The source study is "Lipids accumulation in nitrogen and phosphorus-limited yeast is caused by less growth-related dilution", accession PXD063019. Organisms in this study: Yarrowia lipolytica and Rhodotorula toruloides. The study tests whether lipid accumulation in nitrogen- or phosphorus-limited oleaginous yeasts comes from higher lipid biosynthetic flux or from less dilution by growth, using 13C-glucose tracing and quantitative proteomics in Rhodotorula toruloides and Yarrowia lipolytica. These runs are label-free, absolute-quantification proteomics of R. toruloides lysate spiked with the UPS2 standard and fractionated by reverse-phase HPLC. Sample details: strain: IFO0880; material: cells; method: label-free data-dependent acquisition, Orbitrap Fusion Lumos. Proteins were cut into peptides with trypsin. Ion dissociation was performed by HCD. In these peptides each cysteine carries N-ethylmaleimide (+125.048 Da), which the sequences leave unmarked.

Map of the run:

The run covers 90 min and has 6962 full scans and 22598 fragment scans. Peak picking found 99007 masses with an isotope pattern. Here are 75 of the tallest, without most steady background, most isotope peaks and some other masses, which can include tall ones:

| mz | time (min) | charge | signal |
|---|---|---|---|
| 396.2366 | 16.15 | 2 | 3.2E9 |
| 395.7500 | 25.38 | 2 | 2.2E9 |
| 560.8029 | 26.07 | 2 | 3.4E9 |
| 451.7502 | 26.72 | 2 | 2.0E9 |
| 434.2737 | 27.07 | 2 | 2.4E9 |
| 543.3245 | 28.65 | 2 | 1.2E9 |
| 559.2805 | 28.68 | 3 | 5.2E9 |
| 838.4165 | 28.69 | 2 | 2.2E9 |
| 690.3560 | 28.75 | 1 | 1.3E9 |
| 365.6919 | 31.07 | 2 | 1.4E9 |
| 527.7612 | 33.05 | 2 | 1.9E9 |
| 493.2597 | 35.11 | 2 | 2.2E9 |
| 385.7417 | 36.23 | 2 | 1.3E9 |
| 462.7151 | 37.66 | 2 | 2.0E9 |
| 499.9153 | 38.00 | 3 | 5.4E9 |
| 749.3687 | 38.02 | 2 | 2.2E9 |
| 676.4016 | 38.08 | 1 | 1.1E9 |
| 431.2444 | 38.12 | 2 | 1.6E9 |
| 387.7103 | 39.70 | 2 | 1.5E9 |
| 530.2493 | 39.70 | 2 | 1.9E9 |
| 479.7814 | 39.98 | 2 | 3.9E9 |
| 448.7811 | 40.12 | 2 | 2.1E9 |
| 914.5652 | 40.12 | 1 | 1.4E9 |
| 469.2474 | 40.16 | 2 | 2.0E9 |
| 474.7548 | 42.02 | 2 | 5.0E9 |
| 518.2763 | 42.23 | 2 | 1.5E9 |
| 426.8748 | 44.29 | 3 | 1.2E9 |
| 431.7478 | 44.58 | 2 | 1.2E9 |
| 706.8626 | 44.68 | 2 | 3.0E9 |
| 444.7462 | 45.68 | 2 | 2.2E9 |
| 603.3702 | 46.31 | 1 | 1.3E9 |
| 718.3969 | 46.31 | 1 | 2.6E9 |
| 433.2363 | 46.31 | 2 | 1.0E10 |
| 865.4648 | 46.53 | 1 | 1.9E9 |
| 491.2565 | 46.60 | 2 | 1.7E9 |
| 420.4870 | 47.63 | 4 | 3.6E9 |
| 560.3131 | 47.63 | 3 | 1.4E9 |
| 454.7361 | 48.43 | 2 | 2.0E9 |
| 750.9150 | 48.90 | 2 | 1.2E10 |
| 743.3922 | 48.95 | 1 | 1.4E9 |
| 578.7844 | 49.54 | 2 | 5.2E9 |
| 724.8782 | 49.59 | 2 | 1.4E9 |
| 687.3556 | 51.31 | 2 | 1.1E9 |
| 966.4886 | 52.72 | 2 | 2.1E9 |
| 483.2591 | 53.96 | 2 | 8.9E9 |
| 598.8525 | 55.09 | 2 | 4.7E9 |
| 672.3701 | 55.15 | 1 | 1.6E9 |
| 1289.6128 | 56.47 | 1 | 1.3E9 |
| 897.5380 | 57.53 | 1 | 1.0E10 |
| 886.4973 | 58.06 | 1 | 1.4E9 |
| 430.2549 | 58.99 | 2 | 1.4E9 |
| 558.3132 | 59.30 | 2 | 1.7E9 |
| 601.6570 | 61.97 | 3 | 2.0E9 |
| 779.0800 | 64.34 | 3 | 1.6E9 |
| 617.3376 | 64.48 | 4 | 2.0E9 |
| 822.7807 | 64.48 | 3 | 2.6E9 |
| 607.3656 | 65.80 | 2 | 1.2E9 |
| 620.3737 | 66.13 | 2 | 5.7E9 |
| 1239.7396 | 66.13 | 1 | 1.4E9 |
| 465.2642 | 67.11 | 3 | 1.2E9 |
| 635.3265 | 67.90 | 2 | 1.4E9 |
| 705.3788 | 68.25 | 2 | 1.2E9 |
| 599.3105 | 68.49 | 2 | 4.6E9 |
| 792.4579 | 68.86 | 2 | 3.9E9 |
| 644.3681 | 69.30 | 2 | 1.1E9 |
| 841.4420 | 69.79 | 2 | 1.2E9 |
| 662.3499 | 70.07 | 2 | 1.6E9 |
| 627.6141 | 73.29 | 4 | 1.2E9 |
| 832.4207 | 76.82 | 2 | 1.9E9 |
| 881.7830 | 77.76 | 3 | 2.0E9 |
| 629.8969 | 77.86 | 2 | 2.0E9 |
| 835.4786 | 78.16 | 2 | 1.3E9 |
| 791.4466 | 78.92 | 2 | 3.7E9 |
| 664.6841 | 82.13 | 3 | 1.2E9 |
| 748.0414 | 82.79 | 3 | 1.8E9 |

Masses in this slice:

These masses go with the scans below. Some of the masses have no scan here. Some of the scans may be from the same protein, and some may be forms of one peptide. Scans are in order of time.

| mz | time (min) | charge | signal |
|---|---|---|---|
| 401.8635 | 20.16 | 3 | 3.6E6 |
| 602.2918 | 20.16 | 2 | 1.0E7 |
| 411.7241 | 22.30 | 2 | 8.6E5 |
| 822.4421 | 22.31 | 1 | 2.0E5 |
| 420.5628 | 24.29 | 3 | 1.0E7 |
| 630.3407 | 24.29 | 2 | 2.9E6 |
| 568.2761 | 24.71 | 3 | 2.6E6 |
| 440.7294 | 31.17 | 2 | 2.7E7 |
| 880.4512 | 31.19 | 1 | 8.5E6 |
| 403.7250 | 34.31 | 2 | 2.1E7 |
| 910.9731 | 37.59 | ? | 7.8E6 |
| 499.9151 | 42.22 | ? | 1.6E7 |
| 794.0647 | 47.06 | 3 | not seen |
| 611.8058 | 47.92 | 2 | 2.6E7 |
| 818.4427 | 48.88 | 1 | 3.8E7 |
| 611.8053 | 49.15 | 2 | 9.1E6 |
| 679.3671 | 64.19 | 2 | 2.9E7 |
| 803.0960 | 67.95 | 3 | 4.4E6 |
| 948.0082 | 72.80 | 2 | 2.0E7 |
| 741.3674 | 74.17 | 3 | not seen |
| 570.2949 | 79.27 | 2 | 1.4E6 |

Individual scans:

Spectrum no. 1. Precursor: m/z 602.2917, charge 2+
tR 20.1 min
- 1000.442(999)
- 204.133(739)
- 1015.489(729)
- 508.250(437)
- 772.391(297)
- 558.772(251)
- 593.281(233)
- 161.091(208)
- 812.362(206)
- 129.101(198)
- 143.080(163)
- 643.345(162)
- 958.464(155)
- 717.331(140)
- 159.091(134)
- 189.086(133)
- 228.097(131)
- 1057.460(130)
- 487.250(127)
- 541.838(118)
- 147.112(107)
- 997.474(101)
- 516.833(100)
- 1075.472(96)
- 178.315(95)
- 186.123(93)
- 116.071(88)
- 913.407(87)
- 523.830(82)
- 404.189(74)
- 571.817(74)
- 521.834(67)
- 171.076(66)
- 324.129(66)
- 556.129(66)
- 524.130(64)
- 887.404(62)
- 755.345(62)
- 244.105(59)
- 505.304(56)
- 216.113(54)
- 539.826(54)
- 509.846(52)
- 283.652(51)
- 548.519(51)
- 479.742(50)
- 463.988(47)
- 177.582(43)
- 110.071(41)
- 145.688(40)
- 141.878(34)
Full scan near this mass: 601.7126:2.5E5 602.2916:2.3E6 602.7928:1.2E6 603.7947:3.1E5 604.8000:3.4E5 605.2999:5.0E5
Peak identities: y1+ at 147.112, y2+ at 204.133, y5+ at 487.250, y6+ at 643.345, y7+ at 772.391, y8+ at 958.464, y8++ at 479.742, y9+ at 1015.489, y9++ at 508.250, y10++ at 558.772, b2+ at 189.086, b6+ at 717.331, b9+ at 1000.442, b10+ at 1057.460, y1-H2O+ at 129.101, y2-H2O+ at 186.123, y9-H2O+ at 997.474, b2-H2O+ at 171.076, b3-H2O+ at 228.097, a2+ at 161.091, p-H2O++ at 593.281, GW-CO internal at 216.113, GW internal at 244.105, W immonium at 159.091
Putative IDs:
1. STGWERPADGK (confidence 99%)

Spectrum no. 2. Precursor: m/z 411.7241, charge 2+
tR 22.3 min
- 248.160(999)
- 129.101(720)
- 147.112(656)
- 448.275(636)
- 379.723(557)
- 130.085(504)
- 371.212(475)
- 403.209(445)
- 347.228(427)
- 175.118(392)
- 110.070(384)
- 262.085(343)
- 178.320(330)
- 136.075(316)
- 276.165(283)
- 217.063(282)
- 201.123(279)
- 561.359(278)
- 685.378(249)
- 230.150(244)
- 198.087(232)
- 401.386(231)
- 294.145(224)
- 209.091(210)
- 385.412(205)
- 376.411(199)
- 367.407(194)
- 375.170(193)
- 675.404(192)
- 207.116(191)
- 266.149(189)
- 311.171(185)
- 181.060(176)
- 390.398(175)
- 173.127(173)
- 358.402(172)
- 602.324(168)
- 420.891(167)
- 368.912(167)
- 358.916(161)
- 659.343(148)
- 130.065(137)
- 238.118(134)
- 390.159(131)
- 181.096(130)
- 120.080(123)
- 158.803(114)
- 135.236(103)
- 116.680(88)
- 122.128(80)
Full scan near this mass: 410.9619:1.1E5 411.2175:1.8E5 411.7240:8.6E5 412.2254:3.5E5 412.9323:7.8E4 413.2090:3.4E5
Peak identities: y1+ at 147.112, y2+ at 248.160, y3+ at 347.228, y4+ at 448.275, y5+ at 561.359, y6+ at 675.404, b2+ at 262.085, b3+ at 375.170, y1-H2O+ at 129.101, y1-NH3+ at 130.085, y2-H2O+ at 230.150, b2-CH4SO+ at 198.087, b3-CH4SO+ at 311.171, p-CH4SO++ at 379.723, p-NH3++ at 403.209
Putative IDs:
1. M[Oxidation]NLTVTK (confidence 99%)

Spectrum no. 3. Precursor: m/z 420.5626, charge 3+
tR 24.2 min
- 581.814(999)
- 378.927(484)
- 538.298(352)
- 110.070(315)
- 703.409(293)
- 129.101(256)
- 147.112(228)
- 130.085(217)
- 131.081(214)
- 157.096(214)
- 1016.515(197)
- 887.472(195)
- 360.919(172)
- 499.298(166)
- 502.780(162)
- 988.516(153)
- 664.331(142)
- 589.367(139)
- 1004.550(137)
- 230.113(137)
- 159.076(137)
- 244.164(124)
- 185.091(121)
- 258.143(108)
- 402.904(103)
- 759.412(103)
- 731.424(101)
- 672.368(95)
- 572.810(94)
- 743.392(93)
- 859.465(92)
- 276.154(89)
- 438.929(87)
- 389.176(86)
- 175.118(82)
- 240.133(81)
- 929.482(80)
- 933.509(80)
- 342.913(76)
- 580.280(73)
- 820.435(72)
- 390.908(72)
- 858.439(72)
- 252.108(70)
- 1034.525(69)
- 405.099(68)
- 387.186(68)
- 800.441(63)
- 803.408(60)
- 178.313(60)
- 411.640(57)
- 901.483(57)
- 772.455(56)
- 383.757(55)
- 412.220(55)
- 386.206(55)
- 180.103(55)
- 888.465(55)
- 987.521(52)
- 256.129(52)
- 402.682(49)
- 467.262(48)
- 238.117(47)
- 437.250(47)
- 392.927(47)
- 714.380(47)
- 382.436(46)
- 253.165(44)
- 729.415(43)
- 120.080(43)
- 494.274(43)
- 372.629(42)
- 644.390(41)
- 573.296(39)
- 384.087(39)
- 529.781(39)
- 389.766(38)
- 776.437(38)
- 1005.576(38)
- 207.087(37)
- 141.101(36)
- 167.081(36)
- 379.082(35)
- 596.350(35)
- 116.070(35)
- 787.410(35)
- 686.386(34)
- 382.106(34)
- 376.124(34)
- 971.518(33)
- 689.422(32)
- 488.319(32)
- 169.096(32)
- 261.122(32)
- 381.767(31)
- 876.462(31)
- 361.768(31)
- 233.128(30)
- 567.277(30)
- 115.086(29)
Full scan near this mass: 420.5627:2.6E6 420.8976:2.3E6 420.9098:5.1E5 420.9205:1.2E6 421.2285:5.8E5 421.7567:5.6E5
Peak identities: y1+ at 147.112, y2+ at 276.154, y4+ at 567.277, y5+ at 664.331, y6+ at 820.435, y7+ at 933.509, y7++ at 467.262, y8+ at 1004.550, y8++ at 502.780, y9++ at 538.298, y10++ at 581.814, b2+ at 185.091, b3+ at 256.129, b6+ at 596.350, y1-H2O+ at 129.101, y1-NH3+ at 130.085, y2-H2O+ at 258.143, y3-H2O+ at 386.206, y3-NH3+ at 387.186, y6-NH3+ at 803.408, y8-NH3+ at 987.521, y9-NH3++ at 529.781, y10-H2O++ at 572.810, y10-NH3++ at 573.296, b2-H2O+ at 167.081, b3-H2O+ at 238.117, a2+ at 157.096, SAA internal at 230.113
Putative IDs:
1. PSAALRPYQEK (confidence 99%)

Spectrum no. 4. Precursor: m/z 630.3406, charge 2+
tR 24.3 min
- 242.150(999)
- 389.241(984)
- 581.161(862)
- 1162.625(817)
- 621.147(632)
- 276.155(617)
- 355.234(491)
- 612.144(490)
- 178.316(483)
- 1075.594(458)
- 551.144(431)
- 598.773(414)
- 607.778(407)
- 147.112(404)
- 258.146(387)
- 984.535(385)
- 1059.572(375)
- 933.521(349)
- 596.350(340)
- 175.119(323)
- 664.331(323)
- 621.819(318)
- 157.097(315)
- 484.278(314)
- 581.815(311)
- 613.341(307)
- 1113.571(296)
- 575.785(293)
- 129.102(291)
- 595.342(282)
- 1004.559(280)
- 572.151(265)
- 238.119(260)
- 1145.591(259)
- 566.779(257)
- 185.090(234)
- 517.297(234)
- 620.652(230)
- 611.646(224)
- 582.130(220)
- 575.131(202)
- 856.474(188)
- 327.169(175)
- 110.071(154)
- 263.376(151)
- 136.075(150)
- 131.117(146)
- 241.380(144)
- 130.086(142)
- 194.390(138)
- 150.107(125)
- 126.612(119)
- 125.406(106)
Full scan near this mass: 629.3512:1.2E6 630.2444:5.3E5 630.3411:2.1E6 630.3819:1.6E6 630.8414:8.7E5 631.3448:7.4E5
Same neutral mass as scan 3, in a different charge state and at about the same time. Shared peaks include that scan's b2+, b6+, y1+, y2+, y5+, y7+, y8+ and y10++.
Peak identities: y1+ at 147.112, y2+ at 276.155, y5+ at 664.331, y7+ at 933.521, y8+ at 1004.559, y9+ at 1075.594, y10+ at 1162.625, y10++ at 581.815, b2+ at 185.090, b4+ at 327.169, b6+ at 596.350, b8+ at 856.474, b9+ at 984.535, b10+ at 1113.571, y1-H2O+ at 129.102, y1-NH3+ at 130.086, y2-H2O+ at 258.146, y10-NH3+ at 1145.591, b3-H2O+ at 238.119, a2+ at 157.097, p-NH3++ at 621.819, Y immonium at 136.075
Putative IDs:
1. PSAALRPYQEK (confidence 99%)

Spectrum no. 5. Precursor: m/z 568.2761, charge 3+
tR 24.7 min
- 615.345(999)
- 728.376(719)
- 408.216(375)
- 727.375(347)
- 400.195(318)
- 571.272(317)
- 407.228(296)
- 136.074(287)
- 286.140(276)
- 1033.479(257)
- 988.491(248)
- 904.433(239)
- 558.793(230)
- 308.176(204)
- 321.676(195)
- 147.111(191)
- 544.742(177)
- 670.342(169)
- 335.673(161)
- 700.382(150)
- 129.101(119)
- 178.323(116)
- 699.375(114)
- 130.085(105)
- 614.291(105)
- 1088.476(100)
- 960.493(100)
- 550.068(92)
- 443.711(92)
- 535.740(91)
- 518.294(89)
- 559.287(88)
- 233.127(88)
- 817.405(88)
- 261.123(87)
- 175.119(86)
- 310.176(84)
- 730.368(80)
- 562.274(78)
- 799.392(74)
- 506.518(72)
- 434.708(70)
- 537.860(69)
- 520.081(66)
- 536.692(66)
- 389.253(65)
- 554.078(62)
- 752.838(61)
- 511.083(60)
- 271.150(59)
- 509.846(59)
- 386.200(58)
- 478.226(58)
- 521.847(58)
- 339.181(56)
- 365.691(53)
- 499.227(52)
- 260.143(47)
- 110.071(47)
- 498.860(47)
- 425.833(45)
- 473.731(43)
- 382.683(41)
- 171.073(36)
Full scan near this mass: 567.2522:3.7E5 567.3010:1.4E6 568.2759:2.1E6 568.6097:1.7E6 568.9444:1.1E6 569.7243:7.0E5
Peak identities: y1+ at 175.119, y3+ at 389.253, y4+ at 518.294, y5+ at 615.345, y5++ at 308.176, y6+ at 730.368, y6++ at 365.691, y7+ at 817.405, y8+ at 904.433, y9+ at 1033.479, b2+ at 271.150, b4+ at 571.272, b4++ at 286.140, b5+ at 670.342, b5++ at 335.673, b6+ at 799.392, b6++ at 400.195, b7++ at 443.711, b9+ at 1088.476, b9++ at 544.742, b7-H2O++ at 434.708, b8-H2O++ at 478.226, b9-H2O++ at 535.740, p-H2O+++ at 562.274, H immonium at 110.071, Y immonium at 136.074
Putative IDs:
1. NRHYVESSDPETLR (confidence 99%)

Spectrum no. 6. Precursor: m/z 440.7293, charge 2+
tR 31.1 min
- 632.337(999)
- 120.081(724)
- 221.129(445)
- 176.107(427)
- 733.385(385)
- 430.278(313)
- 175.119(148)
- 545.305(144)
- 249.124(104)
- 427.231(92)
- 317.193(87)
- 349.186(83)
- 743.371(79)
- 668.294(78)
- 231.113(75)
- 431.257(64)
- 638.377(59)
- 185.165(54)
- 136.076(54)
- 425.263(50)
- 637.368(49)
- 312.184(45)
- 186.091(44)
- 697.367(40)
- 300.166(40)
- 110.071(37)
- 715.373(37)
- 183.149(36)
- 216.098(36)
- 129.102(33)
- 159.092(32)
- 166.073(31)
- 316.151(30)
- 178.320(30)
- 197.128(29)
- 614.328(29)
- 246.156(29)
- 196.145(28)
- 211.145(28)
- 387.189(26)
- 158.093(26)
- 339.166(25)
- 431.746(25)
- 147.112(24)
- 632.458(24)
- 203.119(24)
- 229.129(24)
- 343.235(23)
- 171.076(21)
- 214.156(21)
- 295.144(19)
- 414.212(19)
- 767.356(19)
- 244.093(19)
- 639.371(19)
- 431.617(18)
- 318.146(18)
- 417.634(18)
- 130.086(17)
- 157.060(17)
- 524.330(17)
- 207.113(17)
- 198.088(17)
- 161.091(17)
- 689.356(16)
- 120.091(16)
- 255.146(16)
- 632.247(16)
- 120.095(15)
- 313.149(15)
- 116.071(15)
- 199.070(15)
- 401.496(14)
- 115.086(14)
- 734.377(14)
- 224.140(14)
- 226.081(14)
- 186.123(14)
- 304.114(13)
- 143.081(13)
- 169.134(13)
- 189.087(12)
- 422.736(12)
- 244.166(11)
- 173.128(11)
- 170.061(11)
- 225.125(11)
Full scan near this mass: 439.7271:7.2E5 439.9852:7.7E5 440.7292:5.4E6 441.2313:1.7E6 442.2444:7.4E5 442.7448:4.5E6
Peak identities: y1+ at 175.119, y2+ at 246.156, y3+ at 317.193, y4+ at 430.278, y5+ at 545.305, y6+ at 632.337, y7+ at 733.385, b2+ at 249.124, y1-NH3+ at 158.093, y2-NH3+ at 229.129, y3-NH3+ at 300.166, y6-H2O+ at 614.328, y7-H2O+ at 715.373, b2-H2O+ at 231.113, b3-H2O+ at 318.146, a2+ at 221.129, AA-CO internal at 115.086, AA internal at 143.081, TS-CO internal at 161.091, TS-H2O internal at 171.076, TS internal at 189.087, TSD internal at 304.114, SDL internal at 316.151, SDLA internal at 387.189, F immonium at 120.081
Putative IDs:
1. FTSDLAAR (confidence 99%)

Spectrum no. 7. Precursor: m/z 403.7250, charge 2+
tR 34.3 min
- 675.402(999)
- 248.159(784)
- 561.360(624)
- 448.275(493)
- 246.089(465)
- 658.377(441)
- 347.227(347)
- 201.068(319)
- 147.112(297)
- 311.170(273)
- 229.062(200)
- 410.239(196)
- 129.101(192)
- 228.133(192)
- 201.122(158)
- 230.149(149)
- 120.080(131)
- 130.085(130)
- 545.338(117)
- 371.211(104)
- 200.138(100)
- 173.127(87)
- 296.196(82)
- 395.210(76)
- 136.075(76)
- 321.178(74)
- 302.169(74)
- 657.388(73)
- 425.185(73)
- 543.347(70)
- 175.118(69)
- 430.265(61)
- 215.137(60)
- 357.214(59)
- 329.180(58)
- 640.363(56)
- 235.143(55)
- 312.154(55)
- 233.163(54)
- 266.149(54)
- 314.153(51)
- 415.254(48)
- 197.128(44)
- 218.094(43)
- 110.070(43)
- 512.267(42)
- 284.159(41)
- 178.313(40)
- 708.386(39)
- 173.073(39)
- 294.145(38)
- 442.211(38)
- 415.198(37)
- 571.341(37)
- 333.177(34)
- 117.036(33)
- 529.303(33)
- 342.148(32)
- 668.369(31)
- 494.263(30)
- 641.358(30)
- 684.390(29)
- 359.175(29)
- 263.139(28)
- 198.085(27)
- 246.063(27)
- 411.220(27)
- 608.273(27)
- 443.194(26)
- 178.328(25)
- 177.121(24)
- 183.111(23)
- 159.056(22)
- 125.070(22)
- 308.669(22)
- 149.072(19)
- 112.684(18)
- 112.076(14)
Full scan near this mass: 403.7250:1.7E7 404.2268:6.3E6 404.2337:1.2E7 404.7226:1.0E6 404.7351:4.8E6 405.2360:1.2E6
Against scan 2, the neutral mass is about 16.00 Da lighter. Shared peaks include that scan's y1+, y2+, y3+, y4+, y5+ and y6+. Shifted by that mass: scan 2's b2+ to 246.089, b3+ to 359.175.
Peak identities: y1+ at 147.112, y2+ at 248.159, y3+ at 347.227, y4+ at 448.275, y5+ at 561.360, y6+ at 675.402, b2+ at 246.089, b3+ at 359.175, y1-H2O+ at 129.101, y1-NH3+ at 130.085, y2-H2O+ at 230.149, y4-H2O+ at 430.265, y5-H2O+ at 543.347, y6-H2O+ at 657.388, y6-NH3+ at 658.377, b2-NH3+ at 229.062, b3-NH3+ at 342.148, b4-H2O+ at 442.211, b4-NH3+ at 443.194, a2+ at 218.094, p-NH3++ at 395.210, TV-CO internal at 173.127, TV-H2O internal at 183.111, LT-H2O internal at 197.128, NL-CO internal at 200.138, TV internal at 201.122, LT internal at 215.137, NL internal at 228.133, TVT-H2O internal at 284.159, TVT internal at 302.169, NLT-H2O internal at 311.170, NLT internal at 329.180, LTVT internal at 415.254
Putative IDs:
1. MNLTVTK (confidence 99%)

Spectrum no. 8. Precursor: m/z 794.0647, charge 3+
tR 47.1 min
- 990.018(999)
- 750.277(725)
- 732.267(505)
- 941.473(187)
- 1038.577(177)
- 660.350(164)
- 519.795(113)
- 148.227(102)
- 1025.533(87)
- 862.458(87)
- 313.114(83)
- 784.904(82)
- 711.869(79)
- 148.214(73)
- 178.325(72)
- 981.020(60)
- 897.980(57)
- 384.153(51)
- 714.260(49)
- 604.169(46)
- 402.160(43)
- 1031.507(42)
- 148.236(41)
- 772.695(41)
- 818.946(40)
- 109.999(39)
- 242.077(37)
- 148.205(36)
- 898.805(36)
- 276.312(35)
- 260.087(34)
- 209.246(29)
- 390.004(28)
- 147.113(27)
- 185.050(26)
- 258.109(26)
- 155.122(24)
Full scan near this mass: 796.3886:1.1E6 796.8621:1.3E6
Peak identities: y10+ at 1038.577, y10++ at 519.795, y14++ at 711.869, y16++ at 818.946, y17++ at 862.458, y18++ at 897.980, y20++ at 990.018, y21++ at 1025.533, b3+ at 260.087, b5+ at 402.160, y20-H2O++ at 981.020, b3-H2O+ at 242.077, b4-H2O+ at 313.114, b5-H2O+ at 384.153
Putative IDs:
1. DGSAAPSASTLTPAN[Deamidated]GLGPNARPTR (confidence 90%)

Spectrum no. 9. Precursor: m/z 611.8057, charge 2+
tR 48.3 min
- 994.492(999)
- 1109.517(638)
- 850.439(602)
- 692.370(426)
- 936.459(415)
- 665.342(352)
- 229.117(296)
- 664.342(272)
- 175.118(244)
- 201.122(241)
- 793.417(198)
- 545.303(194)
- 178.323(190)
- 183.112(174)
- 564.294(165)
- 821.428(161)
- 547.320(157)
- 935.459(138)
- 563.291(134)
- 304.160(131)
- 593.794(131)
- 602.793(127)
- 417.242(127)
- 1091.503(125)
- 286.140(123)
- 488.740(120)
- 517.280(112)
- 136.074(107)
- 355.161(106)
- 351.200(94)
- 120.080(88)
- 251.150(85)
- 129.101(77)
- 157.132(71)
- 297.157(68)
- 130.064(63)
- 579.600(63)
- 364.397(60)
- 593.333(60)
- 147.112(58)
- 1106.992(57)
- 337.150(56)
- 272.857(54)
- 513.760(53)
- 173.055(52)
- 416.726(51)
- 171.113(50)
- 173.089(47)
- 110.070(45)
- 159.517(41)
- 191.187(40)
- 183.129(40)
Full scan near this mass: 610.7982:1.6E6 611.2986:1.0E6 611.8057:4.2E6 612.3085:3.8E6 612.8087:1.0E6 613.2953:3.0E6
Peak identities: y1+ at 175.118, y2+ at 304.160, y3+ at 417.242, y4+ at 545.303, y5+ at 692.370, y6+ at 793.417, y7+ at 850.439, y9+ at 994.492, y10+ at 1109.517, b2+ at 229.117, b3+ at 286.140, y9-H2O++ at 488.740, y10-H2O+ at 1091.503, b4-H2O+ at 355.161, a2+ at 201.122, p-H2O++ at 602.793, DG internal at 173.055, F immonium at 120.080
Putative IDs:
1. LDGSGTFQLER (confidence 99%)

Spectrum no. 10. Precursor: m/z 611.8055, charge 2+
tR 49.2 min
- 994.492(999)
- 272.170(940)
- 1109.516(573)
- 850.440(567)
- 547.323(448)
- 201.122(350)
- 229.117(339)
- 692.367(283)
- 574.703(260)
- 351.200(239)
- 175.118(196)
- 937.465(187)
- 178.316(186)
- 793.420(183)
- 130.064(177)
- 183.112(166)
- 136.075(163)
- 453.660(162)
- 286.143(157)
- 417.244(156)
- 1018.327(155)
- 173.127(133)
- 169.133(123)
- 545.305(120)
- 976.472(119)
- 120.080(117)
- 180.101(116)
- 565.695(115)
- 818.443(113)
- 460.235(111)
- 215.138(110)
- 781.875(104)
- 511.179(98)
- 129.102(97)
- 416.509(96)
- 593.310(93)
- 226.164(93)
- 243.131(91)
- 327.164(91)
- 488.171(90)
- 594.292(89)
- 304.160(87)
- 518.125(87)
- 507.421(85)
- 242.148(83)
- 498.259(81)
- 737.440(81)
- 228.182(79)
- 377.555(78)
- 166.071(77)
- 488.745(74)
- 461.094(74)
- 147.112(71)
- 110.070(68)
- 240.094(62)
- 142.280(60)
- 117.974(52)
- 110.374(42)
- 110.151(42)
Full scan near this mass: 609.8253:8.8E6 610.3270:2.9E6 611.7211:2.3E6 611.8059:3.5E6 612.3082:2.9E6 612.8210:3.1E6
The same precursor as scan 9. Shared peaks include that scan's y2+, y3+, y4+, y5+, y6+, y7+, y9+ and y10+.
Peak identities: y1+ at 175.118, y2+ at 304.160, y3+ at 417.244, y4+ at 545.305, y5+ at 692.367, y6+ at 793.420, y7+ at 850.440, y8+ at 937.465, y9+ at 994.492, y10+ at 1109.516, b2+ at 229.117, b3+ at 286.143, y8-H2O++ at 460.235, y9-H2O+ at 976.472, y9-H2O++ at 488.745, a2+ at 201.122, LE-CO internal at 215.138, QL internal at 242.148, LE internal at 243.131, F immonium at 120.080
Putative IDs:
1. LDGSGTFQLER (confidence 99%)

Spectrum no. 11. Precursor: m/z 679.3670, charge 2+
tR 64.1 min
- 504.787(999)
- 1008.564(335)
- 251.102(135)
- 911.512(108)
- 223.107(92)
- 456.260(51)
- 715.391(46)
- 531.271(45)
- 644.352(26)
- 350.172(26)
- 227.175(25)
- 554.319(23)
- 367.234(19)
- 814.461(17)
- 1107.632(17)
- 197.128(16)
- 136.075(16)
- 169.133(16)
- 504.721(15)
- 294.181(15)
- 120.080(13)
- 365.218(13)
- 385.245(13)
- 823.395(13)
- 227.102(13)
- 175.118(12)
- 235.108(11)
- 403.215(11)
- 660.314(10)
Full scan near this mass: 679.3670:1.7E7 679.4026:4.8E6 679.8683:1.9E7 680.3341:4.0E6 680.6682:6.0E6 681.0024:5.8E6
Peak identities: y1+ at 175.118, y3+ at 403.215, y5+ at 531.271, y6+ at 644.352, y7+ at 715.391, y8+ at 814.461, y9+ at 911.512, y9++ at 456.260, y10+ at 1008.564, y10++ at 504.787, y11+ at 1107.632, y11++ at 554.319, b2+ at 251.102, b3+ at 350.172, a2+ at 223.107, VP-CO internal at 169.133, VP internal at 197.128, VPP internal at 294.181, PPVA internal at 365.218, Y immonium at 136.075
Putative IDs:
1. SYVPPVAIGAPMR (confidence 99%)

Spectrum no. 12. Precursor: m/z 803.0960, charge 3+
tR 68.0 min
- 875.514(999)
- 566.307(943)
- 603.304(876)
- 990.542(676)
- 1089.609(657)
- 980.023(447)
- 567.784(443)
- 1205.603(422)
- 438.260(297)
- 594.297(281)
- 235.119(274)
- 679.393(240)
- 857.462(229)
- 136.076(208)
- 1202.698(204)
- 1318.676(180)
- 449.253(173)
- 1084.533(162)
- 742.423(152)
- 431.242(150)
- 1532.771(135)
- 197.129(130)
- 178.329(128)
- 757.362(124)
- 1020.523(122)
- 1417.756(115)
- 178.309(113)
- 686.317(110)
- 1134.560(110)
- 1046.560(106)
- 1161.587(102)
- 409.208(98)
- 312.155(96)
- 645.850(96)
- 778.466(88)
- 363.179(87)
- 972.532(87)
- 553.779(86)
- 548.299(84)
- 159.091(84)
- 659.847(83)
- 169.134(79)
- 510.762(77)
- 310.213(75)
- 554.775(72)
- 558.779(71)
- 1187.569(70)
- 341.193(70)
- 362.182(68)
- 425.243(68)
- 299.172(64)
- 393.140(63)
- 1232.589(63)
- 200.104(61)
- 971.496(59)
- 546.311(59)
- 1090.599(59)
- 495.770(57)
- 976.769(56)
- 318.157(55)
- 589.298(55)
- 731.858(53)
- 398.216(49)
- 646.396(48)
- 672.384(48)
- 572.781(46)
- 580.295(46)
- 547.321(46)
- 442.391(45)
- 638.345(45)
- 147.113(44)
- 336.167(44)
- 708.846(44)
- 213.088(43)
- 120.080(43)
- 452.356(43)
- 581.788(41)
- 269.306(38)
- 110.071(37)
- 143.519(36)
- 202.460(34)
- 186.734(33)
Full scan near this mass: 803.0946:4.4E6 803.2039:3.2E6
Peak identities: no assignments
Putative IDs: no reliable match

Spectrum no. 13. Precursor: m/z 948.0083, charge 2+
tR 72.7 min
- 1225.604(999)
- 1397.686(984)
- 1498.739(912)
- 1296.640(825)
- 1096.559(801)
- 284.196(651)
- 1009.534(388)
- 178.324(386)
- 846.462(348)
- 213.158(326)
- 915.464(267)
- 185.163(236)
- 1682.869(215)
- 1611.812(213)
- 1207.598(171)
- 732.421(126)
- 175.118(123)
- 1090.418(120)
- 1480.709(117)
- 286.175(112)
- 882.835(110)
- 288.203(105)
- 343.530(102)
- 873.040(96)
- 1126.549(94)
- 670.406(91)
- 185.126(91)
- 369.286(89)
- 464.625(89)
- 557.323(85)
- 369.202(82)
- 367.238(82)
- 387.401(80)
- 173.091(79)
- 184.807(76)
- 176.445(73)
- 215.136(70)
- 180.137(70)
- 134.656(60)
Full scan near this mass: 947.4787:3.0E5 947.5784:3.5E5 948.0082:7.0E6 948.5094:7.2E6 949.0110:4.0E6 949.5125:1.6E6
Peak identities: y1+ at 175.118, y2+ at 288.203, y6+ at 732.421, y7+ at 846.462, y8+ at 1009.534, y9+ at 1096.559, y10+ at 1225.604, y11+ at 1296.640, y12+ at 1397.686, y13+ at 1498.739, y14+ at 1611.812, y15+ at 1682.869, b2+ at 213.158, b3+ at 284.196, b7+ at 670.406, y10-H2O+ at 1207.598, y13-H2O+ at 1480.709, a2+ at 185.163, TA internal at 173.091, IA internal at 185.126, LT internal at 215.136, ALT internal at 286.175
Putative IDs:
1. VIALTTAESYNTTELLR (confidence 99%)

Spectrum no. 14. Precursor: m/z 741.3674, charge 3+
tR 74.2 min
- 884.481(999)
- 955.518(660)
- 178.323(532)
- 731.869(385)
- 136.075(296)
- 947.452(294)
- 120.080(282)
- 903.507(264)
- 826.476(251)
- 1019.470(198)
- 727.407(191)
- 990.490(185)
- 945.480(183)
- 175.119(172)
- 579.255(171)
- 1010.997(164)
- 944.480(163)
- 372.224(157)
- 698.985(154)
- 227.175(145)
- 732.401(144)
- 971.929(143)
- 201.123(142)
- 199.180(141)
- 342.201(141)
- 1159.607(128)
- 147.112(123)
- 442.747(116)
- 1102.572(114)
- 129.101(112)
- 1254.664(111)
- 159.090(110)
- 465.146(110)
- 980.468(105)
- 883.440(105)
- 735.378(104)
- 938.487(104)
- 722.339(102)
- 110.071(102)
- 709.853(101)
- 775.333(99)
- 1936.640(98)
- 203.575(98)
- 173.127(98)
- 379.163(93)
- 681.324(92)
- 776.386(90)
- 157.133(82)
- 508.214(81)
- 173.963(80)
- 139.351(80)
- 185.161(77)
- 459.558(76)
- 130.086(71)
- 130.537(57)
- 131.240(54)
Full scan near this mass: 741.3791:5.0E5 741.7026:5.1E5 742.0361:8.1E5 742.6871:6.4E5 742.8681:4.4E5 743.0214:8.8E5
Peak identities: no assignments
Putative IDs: unidentified

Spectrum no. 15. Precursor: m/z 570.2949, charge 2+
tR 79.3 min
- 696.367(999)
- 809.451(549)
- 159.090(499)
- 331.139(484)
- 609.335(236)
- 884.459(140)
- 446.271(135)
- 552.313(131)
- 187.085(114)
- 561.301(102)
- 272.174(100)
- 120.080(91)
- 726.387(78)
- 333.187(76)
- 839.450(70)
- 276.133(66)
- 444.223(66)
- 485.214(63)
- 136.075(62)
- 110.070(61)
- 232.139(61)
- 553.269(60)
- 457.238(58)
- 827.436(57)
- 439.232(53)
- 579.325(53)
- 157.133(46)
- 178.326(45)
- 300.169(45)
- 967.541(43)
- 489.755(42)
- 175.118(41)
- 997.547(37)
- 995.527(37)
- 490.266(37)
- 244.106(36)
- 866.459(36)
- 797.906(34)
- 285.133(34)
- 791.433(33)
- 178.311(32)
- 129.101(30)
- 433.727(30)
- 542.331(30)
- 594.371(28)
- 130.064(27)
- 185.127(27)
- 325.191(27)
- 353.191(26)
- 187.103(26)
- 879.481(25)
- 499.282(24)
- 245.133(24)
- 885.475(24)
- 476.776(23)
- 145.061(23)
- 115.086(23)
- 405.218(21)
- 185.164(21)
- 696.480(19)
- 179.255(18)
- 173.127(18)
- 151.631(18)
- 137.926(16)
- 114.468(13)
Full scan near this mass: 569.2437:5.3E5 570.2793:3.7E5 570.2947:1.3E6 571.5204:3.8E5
Peak identities: y1+ at 175.118, y2+ at 232.139, y3+ at 333.187, y4+ at 446.271, y5+ at 609.335, y6+ at 696.367, y7+ at 809.451, y8+ at 995.527, b2+ at 145.061, b3+ at 331.139, b4+ at 444.223, y7-H2O+ at 791.433, y8-NH3++ at 489.755, GW internal at 244.106, WL-CO internal at 272.174, WL internal at 300.169, Y immonium at 136.075, W immonium at 159.090
Putative IDs:
1. SGWLSYLTGR (confidence 99%)

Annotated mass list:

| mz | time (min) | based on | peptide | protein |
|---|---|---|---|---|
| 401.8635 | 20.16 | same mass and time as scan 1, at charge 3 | STGWERPADGK | RHTO0S01e14730g1_1 (A0A061AN10) |
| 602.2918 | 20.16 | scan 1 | STGWERPADGK | RHTO0S01e14730g1_1 (A0A061AN10) |
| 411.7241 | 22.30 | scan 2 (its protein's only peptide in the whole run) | M[Oxidation]NLTVTK | ATP synthase subunit D-domain containing protein (A0A0K3CK91) (rests on one peptide) |
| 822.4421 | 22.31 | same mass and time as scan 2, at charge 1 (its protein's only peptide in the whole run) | M[Oxidation]NLTVTK | ATP synthase subunit D-domain containing protein (A0A0K3CK91) (rests on one peptide) |
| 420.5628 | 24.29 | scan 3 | PSAALRPYQEK | DNA 3'-5' helicase (A0A0K3CDU2) |
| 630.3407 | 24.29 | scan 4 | PSAALRPYQEK | DNA 3'-5' helicase (A0A0K3CDU2) |
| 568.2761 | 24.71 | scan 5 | NRHYVESSDPETLR | DNA 3'-5' helicase (A0A0K3CDU2) |
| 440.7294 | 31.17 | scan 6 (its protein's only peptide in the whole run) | FTSDLAAR | Pre-mRNA splicing factor (A0A0K3C713) (rests on one peptide) |
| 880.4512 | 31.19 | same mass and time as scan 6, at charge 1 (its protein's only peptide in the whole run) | FTSDLAAR | Pre-mRNA splicing factor (A0A0K3C713) (rests on one peptide) |
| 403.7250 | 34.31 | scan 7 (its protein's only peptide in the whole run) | MNLTVTK | ATP synthase subunit D-domain containing protein (A0A0K3CK91) (rests on one peptide) |
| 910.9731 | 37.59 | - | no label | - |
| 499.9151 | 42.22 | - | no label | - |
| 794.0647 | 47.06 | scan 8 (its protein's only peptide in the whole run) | DGSAAPSASTLTPAN[Deamidated]GLGPNARPTR | FGENESH: predicted gene_9.96 protein (A0A0K3CGS1) (rests on one peptide) |
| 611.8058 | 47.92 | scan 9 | LDGSGTFQLER | Enoyl reductase (ER) domain-containing protein (A0A2T0AD63) |
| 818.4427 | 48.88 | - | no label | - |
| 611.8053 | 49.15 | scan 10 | LDGSGTFQLER | Enoyl reductase (ER) domain-containing protein (A0A2T0AD63) |
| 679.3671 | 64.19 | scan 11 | SYVPPVAIGAPMR | Enoyl reductase (ER) domain-containing protein (A0A2T0AD63) |
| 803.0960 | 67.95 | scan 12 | no label | - |
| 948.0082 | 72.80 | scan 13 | VIALTTAESYNTTELLR | RHTO0S01e14730g1_1 (A0A061AN10) |
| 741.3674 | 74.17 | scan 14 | no label | - |
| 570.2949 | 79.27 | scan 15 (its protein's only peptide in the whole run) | SGWLSYLTGR | Vacuolar-sorting protein SNF7 (A0A511KFP8) (rests on one peptide) |

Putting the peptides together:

- Scans 1 and 13: 2 peptides of RHTO0S01e14730g1_1 (RHTO0S_01e14730g, A0A061AN10). These scans cover residues 98-125 of its 447 residues.
- Scans 3, 4 and 5: 2 peptides of DNA 3'-5' helicase (FGENESH: predicted gene_2.356, A0A0K3CDU2). These scans cover residues 329-342 and 486-496 of its 1800 residues.
- Scans 9, 10 and 11: 2 peptides of Enoyl reductase (ER) domain-containing protein (AAT19DRAFT_12971, A0A2T0AD63). These scans cover residues 101-111 and 148-160 of its 442 residues.